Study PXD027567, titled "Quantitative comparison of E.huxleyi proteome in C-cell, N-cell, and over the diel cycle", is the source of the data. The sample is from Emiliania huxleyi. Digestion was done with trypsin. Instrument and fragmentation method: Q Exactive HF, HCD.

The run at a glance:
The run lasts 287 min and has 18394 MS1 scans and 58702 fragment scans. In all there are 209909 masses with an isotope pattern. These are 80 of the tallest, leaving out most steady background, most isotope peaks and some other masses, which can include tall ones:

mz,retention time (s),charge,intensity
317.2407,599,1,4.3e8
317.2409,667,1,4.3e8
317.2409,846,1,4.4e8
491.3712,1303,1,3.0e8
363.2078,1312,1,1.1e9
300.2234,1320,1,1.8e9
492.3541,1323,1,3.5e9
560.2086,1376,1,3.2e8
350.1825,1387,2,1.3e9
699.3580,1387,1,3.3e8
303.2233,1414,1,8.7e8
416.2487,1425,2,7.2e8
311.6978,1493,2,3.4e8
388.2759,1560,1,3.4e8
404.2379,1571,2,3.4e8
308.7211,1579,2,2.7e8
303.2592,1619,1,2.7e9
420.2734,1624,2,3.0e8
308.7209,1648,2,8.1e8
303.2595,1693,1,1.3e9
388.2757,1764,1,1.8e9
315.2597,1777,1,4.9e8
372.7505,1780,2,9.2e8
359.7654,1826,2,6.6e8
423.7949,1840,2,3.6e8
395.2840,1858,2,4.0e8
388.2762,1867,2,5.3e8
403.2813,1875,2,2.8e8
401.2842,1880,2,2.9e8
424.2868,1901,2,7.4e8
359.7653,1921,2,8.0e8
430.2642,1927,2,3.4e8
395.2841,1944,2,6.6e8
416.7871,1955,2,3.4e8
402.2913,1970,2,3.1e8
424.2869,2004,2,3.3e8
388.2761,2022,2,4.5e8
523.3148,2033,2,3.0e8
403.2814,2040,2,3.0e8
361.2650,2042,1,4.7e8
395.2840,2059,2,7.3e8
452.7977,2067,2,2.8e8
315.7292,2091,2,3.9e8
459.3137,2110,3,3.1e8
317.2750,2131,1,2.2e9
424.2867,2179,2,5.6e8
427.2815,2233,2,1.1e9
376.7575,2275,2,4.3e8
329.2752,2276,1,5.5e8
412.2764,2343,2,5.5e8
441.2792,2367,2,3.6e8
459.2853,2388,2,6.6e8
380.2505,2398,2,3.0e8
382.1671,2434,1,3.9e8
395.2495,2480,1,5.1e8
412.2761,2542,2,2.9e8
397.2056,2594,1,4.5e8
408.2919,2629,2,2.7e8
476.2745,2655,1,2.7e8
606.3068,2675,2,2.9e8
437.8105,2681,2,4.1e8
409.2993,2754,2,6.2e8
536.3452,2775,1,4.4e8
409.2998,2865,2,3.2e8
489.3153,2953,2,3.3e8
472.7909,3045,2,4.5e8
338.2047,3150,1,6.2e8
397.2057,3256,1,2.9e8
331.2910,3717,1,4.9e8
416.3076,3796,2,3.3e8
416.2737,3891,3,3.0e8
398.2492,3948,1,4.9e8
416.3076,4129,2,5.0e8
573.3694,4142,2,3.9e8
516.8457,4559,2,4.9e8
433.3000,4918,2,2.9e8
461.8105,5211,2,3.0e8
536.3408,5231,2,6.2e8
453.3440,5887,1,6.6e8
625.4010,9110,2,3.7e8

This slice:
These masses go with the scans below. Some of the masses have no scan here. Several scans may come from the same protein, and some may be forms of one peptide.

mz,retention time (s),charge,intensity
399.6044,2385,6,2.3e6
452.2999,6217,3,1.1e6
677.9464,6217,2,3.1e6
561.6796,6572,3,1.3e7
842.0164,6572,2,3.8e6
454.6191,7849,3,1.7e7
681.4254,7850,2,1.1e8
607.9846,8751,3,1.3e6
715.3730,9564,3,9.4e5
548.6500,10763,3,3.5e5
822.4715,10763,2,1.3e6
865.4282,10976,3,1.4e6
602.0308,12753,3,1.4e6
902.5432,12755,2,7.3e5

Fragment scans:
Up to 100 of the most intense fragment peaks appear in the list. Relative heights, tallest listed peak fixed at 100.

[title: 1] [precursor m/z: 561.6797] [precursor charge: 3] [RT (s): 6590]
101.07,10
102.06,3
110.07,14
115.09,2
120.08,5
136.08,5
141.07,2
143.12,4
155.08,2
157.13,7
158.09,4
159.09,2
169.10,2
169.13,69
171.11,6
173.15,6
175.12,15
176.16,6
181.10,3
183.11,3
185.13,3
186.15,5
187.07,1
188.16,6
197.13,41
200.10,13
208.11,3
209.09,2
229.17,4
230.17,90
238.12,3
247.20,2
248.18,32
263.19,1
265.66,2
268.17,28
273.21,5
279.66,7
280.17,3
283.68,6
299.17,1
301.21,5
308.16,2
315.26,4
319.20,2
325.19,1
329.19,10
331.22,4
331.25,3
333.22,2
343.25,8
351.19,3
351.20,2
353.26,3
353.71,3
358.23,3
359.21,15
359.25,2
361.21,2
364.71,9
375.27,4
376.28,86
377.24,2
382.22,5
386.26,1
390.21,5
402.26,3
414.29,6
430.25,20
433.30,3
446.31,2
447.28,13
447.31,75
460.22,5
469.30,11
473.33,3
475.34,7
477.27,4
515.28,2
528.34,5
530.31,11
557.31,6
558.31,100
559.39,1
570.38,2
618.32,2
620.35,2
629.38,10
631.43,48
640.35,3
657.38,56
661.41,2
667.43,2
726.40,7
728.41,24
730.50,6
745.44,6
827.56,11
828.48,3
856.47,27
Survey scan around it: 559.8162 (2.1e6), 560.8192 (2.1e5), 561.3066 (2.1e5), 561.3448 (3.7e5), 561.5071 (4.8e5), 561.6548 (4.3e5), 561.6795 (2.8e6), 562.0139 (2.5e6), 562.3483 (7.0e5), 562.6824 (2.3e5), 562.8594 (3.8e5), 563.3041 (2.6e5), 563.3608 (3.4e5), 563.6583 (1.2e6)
Peptide: [TMT6plex]-EAQVAQPVALAK[TMT6plex], 99%
From: Transketolase (EMIHUDRAFT_437959, R1DMT8)
Ions assigned: 101.07 = imm(Q), 102.06 = imm(E), 143.12 = int. VA-CO, 157.13 = int. AL-CO, 169.13 = int. PV-CO, 171.11 = int. VA, 185.13 = int. AL, 197.13 = int. PV, 200.10 = int. AQ, 230.17 = tag ion, 268.17 = int. PVA, 299.17 = int. AQV, 325.19 = int. QPV, 331.22 = a(1), 359.21 = b(1), 359.25 = y(1)-NH3, 376.28 = y(1), 402.26 = a(2), 430.25 = b(2), 447.31 = y(2), 530.31 = a(3), 558.31 = b(3), 629.38 = a(4), 631.43 = y(4), 640.35 = b(4)-NH3, 657.38 = b(4), 728.41 = b(5), 730.50 = y(5), 827.56 = y(6), 828.48 = a(6), 856.47 = b(6)

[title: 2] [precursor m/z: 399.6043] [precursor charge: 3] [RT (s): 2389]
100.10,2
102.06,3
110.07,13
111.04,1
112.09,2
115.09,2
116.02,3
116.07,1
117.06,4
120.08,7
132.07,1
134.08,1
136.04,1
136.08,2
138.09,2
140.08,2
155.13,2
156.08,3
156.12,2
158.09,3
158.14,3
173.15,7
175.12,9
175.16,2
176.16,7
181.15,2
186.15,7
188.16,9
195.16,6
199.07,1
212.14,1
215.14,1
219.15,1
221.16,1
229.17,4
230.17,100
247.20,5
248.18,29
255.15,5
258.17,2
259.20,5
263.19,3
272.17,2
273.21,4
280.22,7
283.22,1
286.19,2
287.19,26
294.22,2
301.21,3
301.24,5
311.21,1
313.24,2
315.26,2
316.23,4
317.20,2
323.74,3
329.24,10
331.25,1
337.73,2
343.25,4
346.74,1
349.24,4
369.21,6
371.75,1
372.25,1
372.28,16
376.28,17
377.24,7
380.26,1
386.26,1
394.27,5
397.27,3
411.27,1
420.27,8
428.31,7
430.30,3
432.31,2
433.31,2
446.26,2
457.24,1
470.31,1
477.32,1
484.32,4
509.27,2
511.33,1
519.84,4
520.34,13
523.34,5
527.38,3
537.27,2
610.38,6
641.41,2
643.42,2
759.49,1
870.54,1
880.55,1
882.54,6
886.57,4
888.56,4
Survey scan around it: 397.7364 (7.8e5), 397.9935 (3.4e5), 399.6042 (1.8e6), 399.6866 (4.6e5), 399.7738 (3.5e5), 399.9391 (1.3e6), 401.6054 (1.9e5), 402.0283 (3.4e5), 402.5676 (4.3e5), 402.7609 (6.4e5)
Peptide: none found

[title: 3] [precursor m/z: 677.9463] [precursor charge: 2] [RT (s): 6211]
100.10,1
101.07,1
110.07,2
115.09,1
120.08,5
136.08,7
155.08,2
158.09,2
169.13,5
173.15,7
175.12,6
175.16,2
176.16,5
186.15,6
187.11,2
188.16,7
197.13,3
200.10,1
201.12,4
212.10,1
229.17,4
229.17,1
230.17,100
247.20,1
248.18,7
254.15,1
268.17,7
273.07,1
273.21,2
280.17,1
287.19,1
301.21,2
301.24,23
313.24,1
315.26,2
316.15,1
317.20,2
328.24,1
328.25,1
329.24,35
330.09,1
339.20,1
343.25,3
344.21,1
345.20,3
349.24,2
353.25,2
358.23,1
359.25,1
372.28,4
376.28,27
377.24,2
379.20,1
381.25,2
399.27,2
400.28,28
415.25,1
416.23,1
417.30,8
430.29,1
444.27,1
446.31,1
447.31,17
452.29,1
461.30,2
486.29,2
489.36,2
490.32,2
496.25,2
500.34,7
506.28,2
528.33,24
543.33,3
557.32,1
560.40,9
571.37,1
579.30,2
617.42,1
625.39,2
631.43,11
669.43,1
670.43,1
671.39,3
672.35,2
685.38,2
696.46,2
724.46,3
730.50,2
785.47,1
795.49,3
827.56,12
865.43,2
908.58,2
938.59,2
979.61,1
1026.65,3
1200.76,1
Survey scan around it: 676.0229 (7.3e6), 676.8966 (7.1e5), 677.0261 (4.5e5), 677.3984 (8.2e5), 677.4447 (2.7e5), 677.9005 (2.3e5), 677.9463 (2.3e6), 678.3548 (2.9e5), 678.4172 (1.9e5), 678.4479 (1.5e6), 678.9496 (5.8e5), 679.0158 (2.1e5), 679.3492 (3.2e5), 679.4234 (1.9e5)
Against scan 1, the neutral mass is about 328.14 Da lighter. Recurring here: scan 1's y(1), y(2), y(4), y(5) and y(6). Moved by the same mass: scan 1's b(4) to 329.24 (b(1) here), b(5) to 400.28 (b(2) here), b(6) to 528.33 (b(3) here).
Peptide: [TMT6plex]-VAQPVALAK[TMT6plex], 99%
From: Transketolase (EMIHUDRAFT_437959, R1DMT8)
Ions assigned: 101.07 = imm(Q), 169.13 = int. PV-CO, 197.13 = int. PV, 200.10 = int. AQ, 230.17 = tag ion, 268.17 = int. PVA, 301.24 = a(1), 329.24 = b(1), 359.25 = y(1)-NH3, 372.28 = a(2), 376.28 = y(1), 381.25 = int. PVAL, 400.28 = b(2), 430.29 = y(2)-NH3, 447.31 = y(2), 452.29 = int. PVALA, 500.34 = a(3), 528.33 = b(3), 560.40 = y(3), 625.39 = b(4), 631.43 = y(4), 669.43 = precursor-NH3 2+, 696.46 = a(5), 724.46 = b(5), 730.50 = y(5), 795.49 = b(6), 827.56 = y(6), 908.58 = b(7), 938.59 = y(7)-NH3, 979.61 = b(8), 1026.65 = y(8)

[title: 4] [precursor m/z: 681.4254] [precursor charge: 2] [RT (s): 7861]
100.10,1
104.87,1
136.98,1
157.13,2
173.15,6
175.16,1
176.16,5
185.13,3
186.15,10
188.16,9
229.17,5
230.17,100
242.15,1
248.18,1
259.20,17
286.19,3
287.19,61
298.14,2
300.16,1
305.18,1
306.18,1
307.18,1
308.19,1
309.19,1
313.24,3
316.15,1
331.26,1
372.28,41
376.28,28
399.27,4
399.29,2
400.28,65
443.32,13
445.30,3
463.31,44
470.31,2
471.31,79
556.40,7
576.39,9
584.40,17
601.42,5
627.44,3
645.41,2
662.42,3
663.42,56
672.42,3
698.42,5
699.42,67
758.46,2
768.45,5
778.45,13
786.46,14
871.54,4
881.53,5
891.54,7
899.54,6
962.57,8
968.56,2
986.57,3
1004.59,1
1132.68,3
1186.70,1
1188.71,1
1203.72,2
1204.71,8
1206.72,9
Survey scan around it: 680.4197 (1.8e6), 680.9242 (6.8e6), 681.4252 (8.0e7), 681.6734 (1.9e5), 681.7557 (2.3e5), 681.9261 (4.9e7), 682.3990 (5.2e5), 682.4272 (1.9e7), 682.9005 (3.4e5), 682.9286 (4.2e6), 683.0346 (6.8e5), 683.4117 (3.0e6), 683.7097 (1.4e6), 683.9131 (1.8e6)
Peptide: [TMT6plex]-GLAIDSISK[TMT6plex], 99%
From: Transketolase (EMIHUDRAFT_437959, R1DMT8)
Ions assigned: 157.13 = int. LA-CO, 185.13 = int. LA, 230.17 = tag ion, 259.20 = a(1), 287.19 = b(1), 298.14 = int. IDS-H2O, 300.16 = int. AID, 316.15 = int. IDS, 372.28 = a(2), 376.28 = y(1), 400.28 = b(2), 443.32 = a(3), 445.30 = y(2)-H2O, 463.31 = y(2), 471.31 = b(3), 556.40 = a(4), 576.39 = y(3), 584.40 = b(4), 645.41 = y(4)-H2O, 663.42 = y(4), 672.42 = precursor-H2O 2+, 699.42 = b(5), 758.46 = a(6), 768.45 = b(6)-H2O, 778.45 = y(5), 786.46 = b(6), 871.54 = a(7), 881.53 = b(7)-H2O, 891.54 = y(6), 899.54 = b(7), 962.57 = y(7), 968.56 = b(8)-H2O, 986.57 = b(8)

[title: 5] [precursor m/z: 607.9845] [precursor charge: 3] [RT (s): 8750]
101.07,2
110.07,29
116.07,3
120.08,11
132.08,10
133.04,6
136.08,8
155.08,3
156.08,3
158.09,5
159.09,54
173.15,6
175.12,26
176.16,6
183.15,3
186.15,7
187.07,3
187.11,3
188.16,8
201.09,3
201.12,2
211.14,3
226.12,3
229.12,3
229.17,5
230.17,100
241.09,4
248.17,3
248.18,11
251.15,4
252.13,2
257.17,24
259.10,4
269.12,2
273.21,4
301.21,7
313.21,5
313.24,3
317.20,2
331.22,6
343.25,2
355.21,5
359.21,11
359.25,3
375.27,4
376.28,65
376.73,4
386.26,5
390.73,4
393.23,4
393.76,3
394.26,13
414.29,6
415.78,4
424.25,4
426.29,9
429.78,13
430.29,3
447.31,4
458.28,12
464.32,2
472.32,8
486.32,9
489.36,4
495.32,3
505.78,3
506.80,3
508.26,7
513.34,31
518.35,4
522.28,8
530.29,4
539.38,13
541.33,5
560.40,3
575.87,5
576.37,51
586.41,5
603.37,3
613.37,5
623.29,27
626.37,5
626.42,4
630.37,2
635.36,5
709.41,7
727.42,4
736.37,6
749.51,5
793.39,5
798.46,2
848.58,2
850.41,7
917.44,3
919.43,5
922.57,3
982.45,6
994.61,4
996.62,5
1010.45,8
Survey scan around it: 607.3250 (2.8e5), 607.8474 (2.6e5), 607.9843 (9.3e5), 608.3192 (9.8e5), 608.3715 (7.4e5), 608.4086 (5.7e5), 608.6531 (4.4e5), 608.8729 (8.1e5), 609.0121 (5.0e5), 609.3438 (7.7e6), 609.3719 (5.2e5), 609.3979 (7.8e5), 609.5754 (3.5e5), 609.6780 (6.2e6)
Peptide: [TMT6plex]-YDDLGGC[Carbamidomethyl]WIHK[TMT6plex], 99%
From: Glycoside hydrolase family 2 catalytic domain-containing protein (EMIHUDRAFT_466725, R1FTN0)
Ions assigned: 110.07 = imm(H), 133.04 = imm(C(cam)), 136.08 = imm(Y), 159.09 = imm(W), 230.17 = tag ion, 257.17 = y(2) 2+, 359.25 = y(1)-NH3, 376.28 = y(1), 393.23 = b(1), 495.32 = y(2)-H2O, 508.26 = b(2), 513.34 = y(2), 623.29 = b(3), 626.42 = y(3), 736.37 = b(4), 793.39 = b(5), 850.41 = b(6), 982.45 = a(7), 1010.45 = b(7)

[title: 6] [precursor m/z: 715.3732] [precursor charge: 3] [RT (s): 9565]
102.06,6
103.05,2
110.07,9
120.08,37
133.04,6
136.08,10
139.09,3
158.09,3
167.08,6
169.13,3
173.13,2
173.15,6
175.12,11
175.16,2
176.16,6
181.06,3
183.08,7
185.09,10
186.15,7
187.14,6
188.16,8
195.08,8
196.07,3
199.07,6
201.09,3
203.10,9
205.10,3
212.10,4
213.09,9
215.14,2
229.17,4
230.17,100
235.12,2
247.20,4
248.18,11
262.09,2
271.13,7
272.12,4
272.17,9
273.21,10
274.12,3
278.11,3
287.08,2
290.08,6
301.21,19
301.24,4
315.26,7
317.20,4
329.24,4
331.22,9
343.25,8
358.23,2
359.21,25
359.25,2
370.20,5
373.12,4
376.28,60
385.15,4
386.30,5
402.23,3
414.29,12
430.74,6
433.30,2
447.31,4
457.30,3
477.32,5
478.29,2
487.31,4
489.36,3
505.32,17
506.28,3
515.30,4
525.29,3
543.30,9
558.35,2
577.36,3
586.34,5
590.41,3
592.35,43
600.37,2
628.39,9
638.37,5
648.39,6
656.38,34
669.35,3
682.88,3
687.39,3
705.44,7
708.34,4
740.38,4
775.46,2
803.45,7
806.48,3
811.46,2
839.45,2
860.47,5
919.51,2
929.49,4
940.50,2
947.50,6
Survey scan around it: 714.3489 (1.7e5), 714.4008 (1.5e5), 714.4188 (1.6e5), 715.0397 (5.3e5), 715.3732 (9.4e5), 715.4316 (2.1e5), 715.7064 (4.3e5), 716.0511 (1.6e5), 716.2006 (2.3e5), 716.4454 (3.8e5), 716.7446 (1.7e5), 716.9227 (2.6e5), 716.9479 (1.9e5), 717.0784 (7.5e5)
Peptide: [TMT6plex]-EPSLFGSC[Carbamidomethyl]ETTLSEK[TMT6plex] selected as M+1, 99%
From: Glycoside hydrolase family 2 catalytic domain-containing protein (EMIHUDRAFT_466725, R1FTN0)
Ions assigned: 102.06 = imm(E), 120.08 = imm(F), 133.04 = imm(C(cam)), 230.17 = tag ion, 331.22 = a(1), 359.21 = b(1), 359.25 = y(1)-NH3, 376.28 = y(1), 487.31 = y(2)-H2O, 505.32 = y(2), 515.30 = a(3), 525.29 = b(3)-H2O, 543.30 = b(3), 592.35 = y(3), 628.39 = a(4), 638.37 = b(4)-H2O, 656.38 = b(4), 705.44 = y(4), 775.46 = a(5), 803.45 = b(5), 806.48 = y(5), 860.47 = b(6), 919.51 = a(7), 929.49 = b(7)-H2O, 947.50 = b(7)

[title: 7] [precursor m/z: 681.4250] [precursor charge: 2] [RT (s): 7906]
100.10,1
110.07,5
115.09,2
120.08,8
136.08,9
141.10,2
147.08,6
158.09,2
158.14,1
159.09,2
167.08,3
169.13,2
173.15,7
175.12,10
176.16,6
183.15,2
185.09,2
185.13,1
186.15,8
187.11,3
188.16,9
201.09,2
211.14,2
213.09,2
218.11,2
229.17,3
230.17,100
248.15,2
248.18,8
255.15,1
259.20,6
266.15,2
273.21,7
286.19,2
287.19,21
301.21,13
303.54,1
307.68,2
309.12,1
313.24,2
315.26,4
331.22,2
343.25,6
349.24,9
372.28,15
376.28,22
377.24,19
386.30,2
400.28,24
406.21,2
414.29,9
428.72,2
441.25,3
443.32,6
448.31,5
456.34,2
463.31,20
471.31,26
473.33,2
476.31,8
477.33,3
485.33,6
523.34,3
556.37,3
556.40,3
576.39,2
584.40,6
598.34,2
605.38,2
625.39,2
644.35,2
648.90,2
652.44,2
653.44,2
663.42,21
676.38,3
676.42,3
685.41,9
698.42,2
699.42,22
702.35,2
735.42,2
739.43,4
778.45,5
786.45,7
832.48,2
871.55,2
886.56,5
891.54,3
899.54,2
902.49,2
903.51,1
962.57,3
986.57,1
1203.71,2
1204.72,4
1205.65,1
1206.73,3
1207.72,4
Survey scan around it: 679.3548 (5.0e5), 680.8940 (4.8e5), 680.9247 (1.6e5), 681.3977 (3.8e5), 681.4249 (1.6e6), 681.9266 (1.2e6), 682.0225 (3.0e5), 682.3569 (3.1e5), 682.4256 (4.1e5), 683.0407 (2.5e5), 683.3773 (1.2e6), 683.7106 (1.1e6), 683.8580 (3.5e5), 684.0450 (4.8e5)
The same precursor as scan 4. The peaks in common include scan 4's b(8), y(1), y(2), y(3), y(4), y(5), y(6) and y(7).
Peptide: [TMT6plex]-GLAIDSISK[TMT6plex], 99%
From: Transketolase (EMIHUDRAFT_437959, R1DMT8)
Ions assigned: 230.17 = tag ion, 259.20 = a(1), 287.19 = b(1), 372.28 = a(2), 376.28 = y(1), 400.28 = b(2), 443.32 = a(3), 463.31 = y(2), 471.31 = b(3), 556.40 = a(4), 576.39 = y(3), 584.40 = b(4), 663.42 = y(4), 699.42 = b(5), 778.45 = y(5), 786.45 = b(6), 871.55 = a(7), 891.54 = y(6), 899.54 = b(7), 962.57 = y(7), 986.57 = b(8)
Probable co-eluting peptide: [TMT6plex]-ALAAEFAPSVR, 2+, precursor 680.89. Ions: 175.12 = y(1), 414.29 = b(2), 485.33 = b(3), 556.37 = b(4), 676.38 = y(6), 685.41 = b(5), 832.48 = b(6), 903.51 = b(7)

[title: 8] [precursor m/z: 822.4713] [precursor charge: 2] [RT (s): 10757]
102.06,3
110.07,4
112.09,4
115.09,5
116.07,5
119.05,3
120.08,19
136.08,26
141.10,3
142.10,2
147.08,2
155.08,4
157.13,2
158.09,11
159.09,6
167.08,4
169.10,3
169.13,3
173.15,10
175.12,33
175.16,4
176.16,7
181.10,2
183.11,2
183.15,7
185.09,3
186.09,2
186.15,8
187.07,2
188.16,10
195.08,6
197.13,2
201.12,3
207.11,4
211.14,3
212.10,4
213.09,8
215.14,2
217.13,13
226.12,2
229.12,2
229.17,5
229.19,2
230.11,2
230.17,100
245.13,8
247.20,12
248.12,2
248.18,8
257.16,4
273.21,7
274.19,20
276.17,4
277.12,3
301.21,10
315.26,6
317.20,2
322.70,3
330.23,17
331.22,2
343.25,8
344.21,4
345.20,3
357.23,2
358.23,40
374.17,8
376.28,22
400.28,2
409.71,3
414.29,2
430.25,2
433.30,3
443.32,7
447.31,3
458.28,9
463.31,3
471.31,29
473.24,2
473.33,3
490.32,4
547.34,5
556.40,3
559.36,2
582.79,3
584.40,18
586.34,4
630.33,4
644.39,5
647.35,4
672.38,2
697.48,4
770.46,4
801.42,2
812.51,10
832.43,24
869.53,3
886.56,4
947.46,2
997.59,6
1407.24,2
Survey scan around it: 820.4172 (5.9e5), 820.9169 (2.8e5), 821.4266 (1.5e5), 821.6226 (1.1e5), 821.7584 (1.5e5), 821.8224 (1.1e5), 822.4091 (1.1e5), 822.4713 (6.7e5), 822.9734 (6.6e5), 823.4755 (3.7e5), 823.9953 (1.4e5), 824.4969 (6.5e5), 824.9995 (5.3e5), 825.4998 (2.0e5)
Peptide: [TMT6plex]-QLLLDGQPFEVR, 99%
From: Glycoside hydrolase family 2 catalytic domain-containing protein (EMIHUDRAFT_466725, R1FTN0)
Ions assigned: 102.06 = imm(E), 112.09 = imm(R-NH3), 120.08 = imm(F), 158.09 = y(1)-NH3, 175.12 = y(1), 230.17 = tag ion, 257.16 = y(2)-NH3, 274.19 = y(2), 330.23 = a(1), 358.23 = b(1), 374.17 = int. PFE, 443.32 = a(2), 471.31 = b(2), 473.24 = int. PFEV, 556.40 = a(3), 584.40 = b(3), 630.33 = y(5)-NH3, 647.35 = y(5), 697.48 = b(4), 812.51 = b(5), 832.43 = y(7), 869.53 = b(6), 947.46 = y(8), 997.59 = b(7)
Probable co-eluting peptide: [TMT6plex]-INELAYTSSFGEYNPGGGK[TMT6plex], 3+, precursor 821.43. Ions: 376.28 = y(1), 433.30 = y(2), 490.32 = y(3), 547.34 = y(4), 586.34 = b(3), 644.39 = y(5), 770.46 = b(5)

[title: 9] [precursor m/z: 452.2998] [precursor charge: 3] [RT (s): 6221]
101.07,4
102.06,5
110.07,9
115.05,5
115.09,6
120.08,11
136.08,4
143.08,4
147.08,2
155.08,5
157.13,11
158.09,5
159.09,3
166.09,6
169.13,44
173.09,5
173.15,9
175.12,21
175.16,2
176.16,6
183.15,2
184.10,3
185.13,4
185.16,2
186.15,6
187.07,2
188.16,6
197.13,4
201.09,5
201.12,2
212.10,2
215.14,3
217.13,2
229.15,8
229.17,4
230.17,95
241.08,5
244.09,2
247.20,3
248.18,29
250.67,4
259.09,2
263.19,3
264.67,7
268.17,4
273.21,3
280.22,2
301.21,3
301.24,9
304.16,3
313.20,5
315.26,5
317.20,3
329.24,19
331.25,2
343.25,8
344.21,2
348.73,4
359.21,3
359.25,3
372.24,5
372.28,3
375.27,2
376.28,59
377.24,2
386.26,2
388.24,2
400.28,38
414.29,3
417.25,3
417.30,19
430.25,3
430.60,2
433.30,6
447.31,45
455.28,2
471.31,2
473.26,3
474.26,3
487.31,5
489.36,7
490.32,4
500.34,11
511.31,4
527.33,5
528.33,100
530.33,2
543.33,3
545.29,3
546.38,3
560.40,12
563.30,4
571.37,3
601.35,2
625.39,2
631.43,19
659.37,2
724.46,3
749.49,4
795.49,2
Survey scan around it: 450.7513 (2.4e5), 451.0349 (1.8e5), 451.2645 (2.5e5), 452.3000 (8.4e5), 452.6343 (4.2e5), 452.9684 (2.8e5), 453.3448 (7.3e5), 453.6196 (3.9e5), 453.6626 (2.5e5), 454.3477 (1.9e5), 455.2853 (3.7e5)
The same neutral mass as scan 3, in a different charge state and at about the same time. Shared peaks include that scan's b(3), b(4), b(5), b(6), y(1), y(2), y(3) and y(4).
Peptide: [TMT6plex]-VAQPVALAK[TMT6plex], 99%
From: Transketolase (EMIHUDRAFT_437959, R1DMT8)
Ions assigned: 101.07 = imm(Q), 230.17 = tag ion, 268.17 = int. PVA, 301.24 = a(1), 329.24 = b(1), 359.25 = y(1)-NH3, 372.28 = a(2), 376.28 = y(1), 400.28 = b(2), 447.31 = y(2), 500.34 = a(3), 511.31 = b(3)-NH3, 528.33 = b(3), 560.40 = y(3), 625.39 = b(4), 631.43 = y(4), 724.46 = b(5), 795.49 = b(6)

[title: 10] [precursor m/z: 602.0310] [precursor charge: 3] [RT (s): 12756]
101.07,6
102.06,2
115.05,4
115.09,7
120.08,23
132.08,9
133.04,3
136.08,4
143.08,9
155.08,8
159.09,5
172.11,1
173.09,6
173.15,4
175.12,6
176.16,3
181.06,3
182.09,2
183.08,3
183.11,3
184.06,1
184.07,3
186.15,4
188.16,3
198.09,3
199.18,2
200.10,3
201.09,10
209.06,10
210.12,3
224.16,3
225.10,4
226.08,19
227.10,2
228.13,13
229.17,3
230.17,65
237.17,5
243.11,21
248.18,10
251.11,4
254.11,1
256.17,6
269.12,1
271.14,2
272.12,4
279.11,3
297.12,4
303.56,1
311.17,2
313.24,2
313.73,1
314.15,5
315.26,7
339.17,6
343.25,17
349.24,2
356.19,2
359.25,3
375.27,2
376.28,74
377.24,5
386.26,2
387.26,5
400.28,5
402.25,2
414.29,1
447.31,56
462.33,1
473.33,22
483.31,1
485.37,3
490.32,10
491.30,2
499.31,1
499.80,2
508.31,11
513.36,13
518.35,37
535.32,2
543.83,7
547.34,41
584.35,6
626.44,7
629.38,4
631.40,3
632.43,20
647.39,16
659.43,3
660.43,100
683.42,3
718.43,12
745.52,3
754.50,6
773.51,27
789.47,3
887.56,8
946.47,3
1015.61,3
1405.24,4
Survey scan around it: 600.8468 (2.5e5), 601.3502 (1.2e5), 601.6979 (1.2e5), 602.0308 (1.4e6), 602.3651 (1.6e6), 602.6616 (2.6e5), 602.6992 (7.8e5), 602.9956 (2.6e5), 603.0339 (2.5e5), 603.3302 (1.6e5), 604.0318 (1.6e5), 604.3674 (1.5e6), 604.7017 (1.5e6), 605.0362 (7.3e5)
Peptide: [TMT6plex]-LFGLINQAAEAAK[TMT6plex], 99%
From: Glycoside hydrolase family 2 catalytic domain-containing protein (EMIHUDRAFT_466725, R1FTN0)
Ions assigned: 101.07 = imm(Q), 102.06 = imm(E), 115.09 = int. AA-CO, 120.08 = imm(F), 143.08 = int. AA, 172.11 = int. QA-CO, 173.09 = int. AE-CO, 183.08 = int. AE-H2O, 200.10 = int. QA, 201.09 = int. AE, 224.16 = y(2) 2+, 228.13 = int. IN, 230.17 = tag ion, 243.11 = int. NQ, 254.11 = int. AAE-H2O, 271.14 = int. QAA, 272.12 = int. AAE, 314.15 = int. NQA, 315.26 = a(1), 343.25 = b(1), 356.19 = int. INQ, 359.25 = y(1)-NH3, 376.28 = y(1), 447.31 = y(2), 462.33 = a(2), 490.32 = b(2), 518.35 = y(3), 547.34 = b(3), 629.38 = y(4)-H2O, 632.43 = a(4), 647.39 = y(4), 660.43 = b(4), 718.43 = y(5), 745.52 = a(5), 773.51 = b(5), 789.47 = y(6), 887.56 = b(6), 1015.61 = b(7)

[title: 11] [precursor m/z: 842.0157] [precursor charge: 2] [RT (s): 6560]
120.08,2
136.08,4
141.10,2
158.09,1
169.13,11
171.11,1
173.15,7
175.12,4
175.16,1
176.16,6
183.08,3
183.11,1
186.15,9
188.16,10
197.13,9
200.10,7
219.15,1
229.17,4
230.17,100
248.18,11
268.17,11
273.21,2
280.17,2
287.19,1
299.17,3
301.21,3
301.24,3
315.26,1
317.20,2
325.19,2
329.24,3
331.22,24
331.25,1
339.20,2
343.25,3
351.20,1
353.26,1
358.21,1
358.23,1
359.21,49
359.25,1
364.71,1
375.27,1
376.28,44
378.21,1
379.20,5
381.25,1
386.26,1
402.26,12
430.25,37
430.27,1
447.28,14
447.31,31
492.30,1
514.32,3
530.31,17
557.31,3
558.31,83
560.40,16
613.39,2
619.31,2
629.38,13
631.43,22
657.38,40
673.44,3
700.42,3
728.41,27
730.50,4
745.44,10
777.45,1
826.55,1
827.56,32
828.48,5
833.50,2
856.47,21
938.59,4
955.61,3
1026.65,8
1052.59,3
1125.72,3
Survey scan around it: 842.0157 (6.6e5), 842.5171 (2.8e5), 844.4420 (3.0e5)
The same neutral mass as scan 1, at another charge and at about the same time. The peaks in common include scan 1's b(4), b(5), b(6), y(1), y(2), y(4), y(5) and y(6).
Peptide: [TMT6plex]-EAQVAQPVALAK[TMT6plex], 99%
From: Transketolase (EMIHUDRAFT_437959, R1DMT8)
Ions assigned: 169.13 = int. PV-CO, 171.11 = int. VA, 197.13 = int. PV, 200.10 = int. AQ, 230.17 = tag ion, 268.17 = int. PVA, 299.17 = int. AQV, 325.19 = int. QPV, 331.22 = a(1), 359.21 = b(1), 359.25 = y(1)-NH3, 376.28 = y(1), 381.25 = int. PVAL, 402.26 = a(2), 430.25 = b(2), 447.31 = y(2), 530.31 = a(3), 558.31 = b(3), 560.40 = y(3), 629.38 = a(4), 631.43 = y(4), 657.38 = b(4), 700.42 = a(5), 728.41 = b(5), 730.50 = y(5), 827.56 = y(6), 828.48 = a(6), 833.50 = precursor-NH3 2+, 856.47 = b(6), 938.59 = y(7)-NH3, 955.61 = y(7), 1026.65 = y(8), 1052.59 = b(8), 1125.72 = y(9)

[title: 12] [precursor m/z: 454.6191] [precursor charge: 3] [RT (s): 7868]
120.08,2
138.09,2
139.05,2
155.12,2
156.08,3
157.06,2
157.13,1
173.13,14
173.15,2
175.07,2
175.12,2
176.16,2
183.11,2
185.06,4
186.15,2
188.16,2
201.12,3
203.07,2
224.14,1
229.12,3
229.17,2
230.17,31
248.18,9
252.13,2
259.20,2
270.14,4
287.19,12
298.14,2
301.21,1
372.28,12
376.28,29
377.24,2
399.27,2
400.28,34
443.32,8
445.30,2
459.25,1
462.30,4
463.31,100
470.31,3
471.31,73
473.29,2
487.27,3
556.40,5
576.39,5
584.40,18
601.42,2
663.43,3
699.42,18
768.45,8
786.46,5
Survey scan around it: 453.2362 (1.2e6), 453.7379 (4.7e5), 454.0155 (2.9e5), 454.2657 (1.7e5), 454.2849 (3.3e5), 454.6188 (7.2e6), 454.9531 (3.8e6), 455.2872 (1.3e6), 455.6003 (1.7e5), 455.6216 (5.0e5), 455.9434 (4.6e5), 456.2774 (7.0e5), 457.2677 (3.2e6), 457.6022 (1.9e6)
The same neutral mass as scan 7, in a different charge state. The peaks in common include that scan's b(3), b(4), b(5), b(6), y(1), y(2), y(3) and y(4).
Peptide: [TMT6plex]-GLAIDSISK[TMT6plex], 99%
From: Transketolase (EMIHUDRAFT_437959, R1DMT8)
Ions assigned: 173.13 = int. SI-CO, 175.07 = int. DS-CO, 183.11 = int. SI-H2O, 185.06 = int. DS-H2O, 201.12 = int. SI, 203.07 = int. DS, 229.12 = int. ID, 230.17 = tag ion, 259.20 = a(1), 287.19 = b(1), 372.28 = a(2), 376.28 = y(1), 400.28 = b(2), 443.32 = a(3), 445.30 = y(2)-H2O, 463.31 = y(2), 471.31 = b(3), 556.40 = a(4), 576.39 = y(3), 584.40 = b(4), 663.43 = y(4), 699.42 = b(5), 768.45 = b(6)-H2O, 786.46 = b(6)

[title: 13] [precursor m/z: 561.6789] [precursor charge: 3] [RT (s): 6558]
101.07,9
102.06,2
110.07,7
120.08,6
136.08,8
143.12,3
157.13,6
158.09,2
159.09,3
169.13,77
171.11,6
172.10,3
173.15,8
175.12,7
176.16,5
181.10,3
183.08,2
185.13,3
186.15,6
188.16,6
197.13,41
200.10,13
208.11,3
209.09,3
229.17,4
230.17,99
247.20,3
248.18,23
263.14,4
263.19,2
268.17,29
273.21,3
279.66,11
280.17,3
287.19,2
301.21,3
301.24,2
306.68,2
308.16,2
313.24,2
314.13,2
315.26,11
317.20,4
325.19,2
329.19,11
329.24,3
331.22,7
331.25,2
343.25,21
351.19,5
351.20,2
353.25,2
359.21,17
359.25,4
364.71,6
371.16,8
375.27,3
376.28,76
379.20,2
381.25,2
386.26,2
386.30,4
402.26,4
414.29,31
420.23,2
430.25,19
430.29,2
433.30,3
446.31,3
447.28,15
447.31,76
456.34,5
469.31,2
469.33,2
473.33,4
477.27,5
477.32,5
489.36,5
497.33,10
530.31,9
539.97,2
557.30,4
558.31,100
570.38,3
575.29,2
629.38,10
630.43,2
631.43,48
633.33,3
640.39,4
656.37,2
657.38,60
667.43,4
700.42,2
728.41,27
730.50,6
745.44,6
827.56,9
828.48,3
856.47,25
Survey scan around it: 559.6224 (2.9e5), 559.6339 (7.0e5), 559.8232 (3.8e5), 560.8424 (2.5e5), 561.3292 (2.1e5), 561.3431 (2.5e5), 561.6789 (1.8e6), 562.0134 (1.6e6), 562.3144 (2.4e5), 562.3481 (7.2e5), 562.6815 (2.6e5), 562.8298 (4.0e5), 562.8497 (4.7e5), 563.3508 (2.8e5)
Same neutral mass as scan 11, at another charge and at about the same time. Recurring here: that scan's b(4), b(5), b(6), y(1), y(2), y(4), y(5) and y(6).
Peptide: [TMT6plex]-EAQVAQPVALAK[TMT6plex], 99%
From: Transketolase (EMIHUDRAFT_437959, R1DMT8)
Ions assigned: 101.07 = imm(Q), 102.06 = imm(E), 143.12 = int. VA-CO, 157.13 = int. AL-CO, 169.13 = int. PV-CO, 171.11 = int. VA, 185.13 = int. AL, 197.13 = int. PV, 200.10 = int. AQ, 230.17 = tag ion, 268.17 = int. PVA, 325.19 = int. QPV, 331.22 = a(1), 359.21 = b(1), 359.25 = y(1)-NH3, 376.28 = y(1), 381.25 = int. PVAL, 402.26 = a(2), 430.25 = b(2), 430.29 = y(2)-NH3, 447.31 = y(2), 530.31 = a(3), 558.31 = b(3), 629.38 = a(4), 631.43 = y(4), 657.38 = b(4), 700.42 = a(5), 728.41 = b(5), 730.50 = y(5), 827.56 = y(6), 828.48 = a(6), 856.47 = b(6)

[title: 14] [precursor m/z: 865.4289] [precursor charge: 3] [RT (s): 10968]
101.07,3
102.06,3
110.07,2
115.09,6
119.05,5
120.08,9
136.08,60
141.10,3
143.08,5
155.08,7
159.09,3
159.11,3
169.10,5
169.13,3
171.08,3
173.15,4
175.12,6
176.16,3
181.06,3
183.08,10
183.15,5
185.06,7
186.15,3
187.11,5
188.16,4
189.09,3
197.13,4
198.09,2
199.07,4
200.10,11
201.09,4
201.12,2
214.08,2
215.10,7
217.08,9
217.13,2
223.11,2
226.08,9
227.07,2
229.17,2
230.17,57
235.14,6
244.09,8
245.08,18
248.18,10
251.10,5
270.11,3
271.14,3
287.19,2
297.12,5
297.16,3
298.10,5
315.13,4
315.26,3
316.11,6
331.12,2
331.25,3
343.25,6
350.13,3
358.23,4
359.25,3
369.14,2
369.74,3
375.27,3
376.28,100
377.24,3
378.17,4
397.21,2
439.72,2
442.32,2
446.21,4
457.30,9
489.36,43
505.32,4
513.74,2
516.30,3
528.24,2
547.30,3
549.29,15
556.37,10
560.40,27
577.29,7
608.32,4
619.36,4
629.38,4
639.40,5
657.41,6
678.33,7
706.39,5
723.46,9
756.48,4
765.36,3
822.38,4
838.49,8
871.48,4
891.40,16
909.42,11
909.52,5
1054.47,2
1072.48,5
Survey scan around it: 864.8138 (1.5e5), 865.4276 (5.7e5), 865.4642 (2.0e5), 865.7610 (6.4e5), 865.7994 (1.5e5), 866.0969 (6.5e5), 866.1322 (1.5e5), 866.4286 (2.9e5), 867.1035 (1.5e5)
Peptide: [TMT6plex]-FGDESGSYVDEAAQADYALK[TMT6plex], 99%
From: Glycoside hydrolase family 2 catalytic domain-containing protein (EMIHUDRAFT_466725, R1FTN0)
Ions assigned: 101.07 = imm(Q), 102.06 = imm(E), 115.09 = int. AA-CO, 120.08 = imm(F), 136.08 = imm(Y), 143.08 = int. AA, 183.08 = int. EA-H2O, 187.11 = int. VD-CO, 189.09 = int. ES-CO, 199.07 = int. ES-H2O, 200.10 = int. AQ, 201.09 = int. EA, 215.10 = int. VD, 217.08 = int. ES, 223.11 = int. SY-CO, 227.07 = int. DE-H2O, 230.17 = tag ion, 245.08 = int. DE, 251.10 = int. SY, 271.14 = int. AAQ, 298.10 = int. DEA-H2O, 315.13 = int. QAD, 316.11 = int. DEA, 350.13 = int. ADY, 359.25 = y(1)-NH3, 376.28 = y(1), 377.24 = b(1), 378.17 = int. YVD, 489.36 = y(2), 549.29 = b(3), 560.40 = y(3), 678.33 = b(4), 723.46 = y(4), 765.36 = b(5), 822.38 = b(6), 838.49 = y(5), 891.40 = b(7)-H2O, 909.42 = b(7), 909.52 = y(6), 1054.47 = b(8)-H2O, 1072.48 = b(8)

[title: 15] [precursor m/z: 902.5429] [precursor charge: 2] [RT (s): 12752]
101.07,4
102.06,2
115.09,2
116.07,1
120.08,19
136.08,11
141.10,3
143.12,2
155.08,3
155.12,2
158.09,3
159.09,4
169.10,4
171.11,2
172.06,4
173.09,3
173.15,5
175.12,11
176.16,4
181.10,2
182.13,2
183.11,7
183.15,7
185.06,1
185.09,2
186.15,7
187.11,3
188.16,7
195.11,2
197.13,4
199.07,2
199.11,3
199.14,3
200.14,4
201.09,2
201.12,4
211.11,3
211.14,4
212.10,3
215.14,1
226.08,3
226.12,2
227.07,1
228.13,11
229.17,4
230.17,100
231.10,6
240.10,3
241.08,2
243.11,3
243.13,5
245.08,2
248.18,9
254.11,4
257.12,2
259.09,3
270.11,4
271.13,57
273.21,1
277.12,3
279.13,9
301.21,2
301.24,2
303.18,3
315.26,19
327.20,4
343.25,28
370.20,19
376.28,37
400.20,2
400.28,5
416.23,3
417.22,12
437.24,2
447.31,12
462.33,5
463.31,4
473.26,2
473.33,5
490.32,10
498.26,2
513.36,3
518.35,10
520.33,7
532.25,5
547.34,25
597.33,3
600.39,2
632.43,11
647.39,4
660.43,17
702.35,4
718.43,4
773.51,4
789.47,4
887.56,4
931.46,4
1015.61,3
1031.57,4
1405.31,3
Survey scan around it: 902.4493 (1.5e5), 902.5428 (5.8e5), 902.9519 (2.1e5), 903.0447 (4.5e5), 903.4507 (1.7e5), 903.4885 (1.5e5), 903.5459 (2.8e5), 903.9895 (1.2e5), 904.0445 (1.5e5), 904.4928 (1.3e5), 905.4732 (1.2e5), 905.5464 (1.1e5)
Same neutral mass as scan 10, in a different charge state and at about the same time. The peaks in common include scan 10's b(6), b(7), y(1), y(2), y(3), y(4), y(5) and y(6).
Peptide: [TMT6plex]-LFGLINQAAEAAK[TMT6plex], 99%
From: Glycoside hydrolase family 2 catalytic domain-containing protein (EMIHUDRAFT_466725, R1FTN0)
Ions assigned: 101.07 = imm(Q), 102.06 = imm(E), 120.08 = imm(F), 230.17 = tag ion, 315.26 = a(1), 343.25 = b(1), 376.28 = y(1), 447.31 = y(2), 462.33 = a(2), 490.32 = b(2), 518.35 = y(3), 547.34 = b(3), 632.43 = a(4), 647.39 = y(4), 660.43 = b(4), 718.43 = y(5), 773.51 = b(5), 789.47 = y(6), 887.56 = b(6), 1015.61 = b(7), 1031.57 = y(8)

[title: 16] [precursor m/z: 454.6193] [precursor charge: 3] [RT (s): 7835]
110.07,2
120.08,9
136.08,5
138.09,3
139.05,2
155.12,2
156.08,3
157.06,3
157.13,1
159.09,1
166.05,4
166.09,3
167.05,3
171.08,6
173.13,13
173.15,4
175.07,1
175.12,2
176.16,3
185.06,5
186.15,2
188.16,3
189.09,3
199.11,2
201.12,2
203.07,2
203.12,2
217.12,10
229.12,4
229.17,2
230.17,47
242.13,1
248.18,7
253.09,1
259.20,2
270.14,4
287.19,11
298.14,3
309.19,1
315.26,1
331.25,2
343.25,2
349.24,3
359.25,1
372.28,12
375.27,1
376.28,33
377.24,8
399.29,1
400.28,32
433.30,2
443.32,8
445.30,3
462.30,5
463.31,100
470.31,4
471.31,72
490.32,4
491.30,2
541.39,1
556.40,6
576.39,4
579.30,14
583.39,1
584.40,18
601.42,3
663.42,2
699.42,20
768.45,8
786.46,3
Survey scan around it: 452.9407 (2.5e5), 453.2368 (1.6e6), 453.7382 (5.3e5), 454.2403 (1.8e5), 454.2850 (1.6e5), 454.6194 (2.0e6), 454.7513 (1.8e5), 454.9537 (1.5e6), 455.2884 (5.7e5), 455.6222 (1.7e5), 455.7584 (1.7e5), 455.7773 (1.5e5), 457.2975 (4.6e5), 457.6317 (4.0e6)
Same neutral mass as scan 4, at another charge and at about the same time. Shared peaks include scan 4's b(3), b(4), b(5), b(6), y(1), y(2), y(3) and y(4).
Peptide: [TMT6plex]-GLAIDSISK[TMT6plex], 99%
From: Transketolase (EMIHUDRAFT_437959, R1DMT8)
Ions assigned: 173.13 = int. SI-CO, 175.07 = int. DS-CO, 185.06 = int. DS-H2O, 201.12 = int. SI, 203.07 = int. DS, 229.12 = int. ID, 230.17 = tag ion, 259.20 = a(1), 287.19 = b(1), 359.25 = y(1)-NH3, 372.28 = a(2), 376.28 = y(1), 400.28 = b(2), 443.32 = a(3), 445.30 = y(2)-H2O, 463.31 = y(2), 471.31 = b(3), 556.40 = a(4), 576.39 = y(3), 584.40 = b(4), 663.42 = y(4), 699.42 = b(5), 768.45 = b(6)-H2O, 786.46 = b(6)

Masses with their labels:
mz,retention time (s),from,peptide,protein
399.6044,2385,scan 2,unlabelled,-
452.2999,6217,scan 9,[TMT6plex]-VAQPVALAK[TMT6plex],Transketolase (R1DMT8)
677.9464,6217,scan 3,[TMT6plex]-VAQPVALAK[TMT6plex],Transketolase (R1DMT8)
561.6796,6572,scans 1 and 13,[TMT6plex]-EAQVAQPVALAK[TMT6plex],Transketolase (R1DMT8)
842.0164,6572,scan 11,[TMT6plex]-EAQVAQPVALAK[TMT6plex],Transketolase (R1DMT8)
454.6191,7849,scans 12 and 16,[TMT6plex]-GLAIDSISK[TMT6plex],Transketolase (R1DMT8)
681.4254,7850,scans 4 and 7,[TMT6plex]-GLAIDSISK[TMT6plex],Transketolase (R1DMT8)
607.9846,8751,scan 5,[TMT6plex]-YDDLGGC[Carbamidomethyl]WIHK[TMT6plex],Glycoside hydrolase family 2 catalytic domain-containing protein (R1FTN0)
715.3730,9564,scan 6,[TMT6plex]-EPSLFGSC[Carbamidomethyl]ETTLSEK[TMT6plex] selected as M+1,Glycoside hydrolase family 2 catalytic domain-containing protein (R1FTN0)
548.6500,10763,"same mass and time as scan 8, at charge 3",[TMT6plex]-QLLLDGQPFEVR,Glycoside hydrolase family 2 catalytic domain-containing protein (R1FTN0)
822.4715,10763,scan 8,[TMT6plex]-QLLLDGQPFEVR,Glycoside hydrolase family 2 catalytic domain-containing protein (R1FTN0)
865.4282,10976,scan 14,[TMT6plex]-FGDESGSYVDEAAQADYALK[TMT6plex],Glycoside hydrolase family 2 catalytic domain-containing protein (R1FTN0)
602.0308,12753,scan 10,[TMT6plex]-LFGLINQAAEAAK[TMT6plex],Glycoside hydrolase family 2 catalytic domain-containing protein (R1FTN0)
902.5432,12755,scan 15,[TMT6plex]-LFGLINQAAEAAK[TMT6plex],Glycoside hydrolase family 2 catalytic domain-containing protein (R1FTN0)

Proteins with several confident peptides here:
- Scans 1, 3, 4, 7, 9, 11, 12, 13 and 16: 3 peptides of Transketolase (EMIHUDRAFT_437959, R1DMT8). These scans cover residues 33-44 and 51-59 of its 694 residues.
- Scans 5, 6, 8, 10, 14 and 15: 5 peptides of Glycoside hydrolase family 2 catalytic domain-containing protein (EMIHUDRAFT_466725, R1FTN0). These scans cover residues 32-43, 187-197, 218-230, 315-334 and 473-487 of its 595 residues.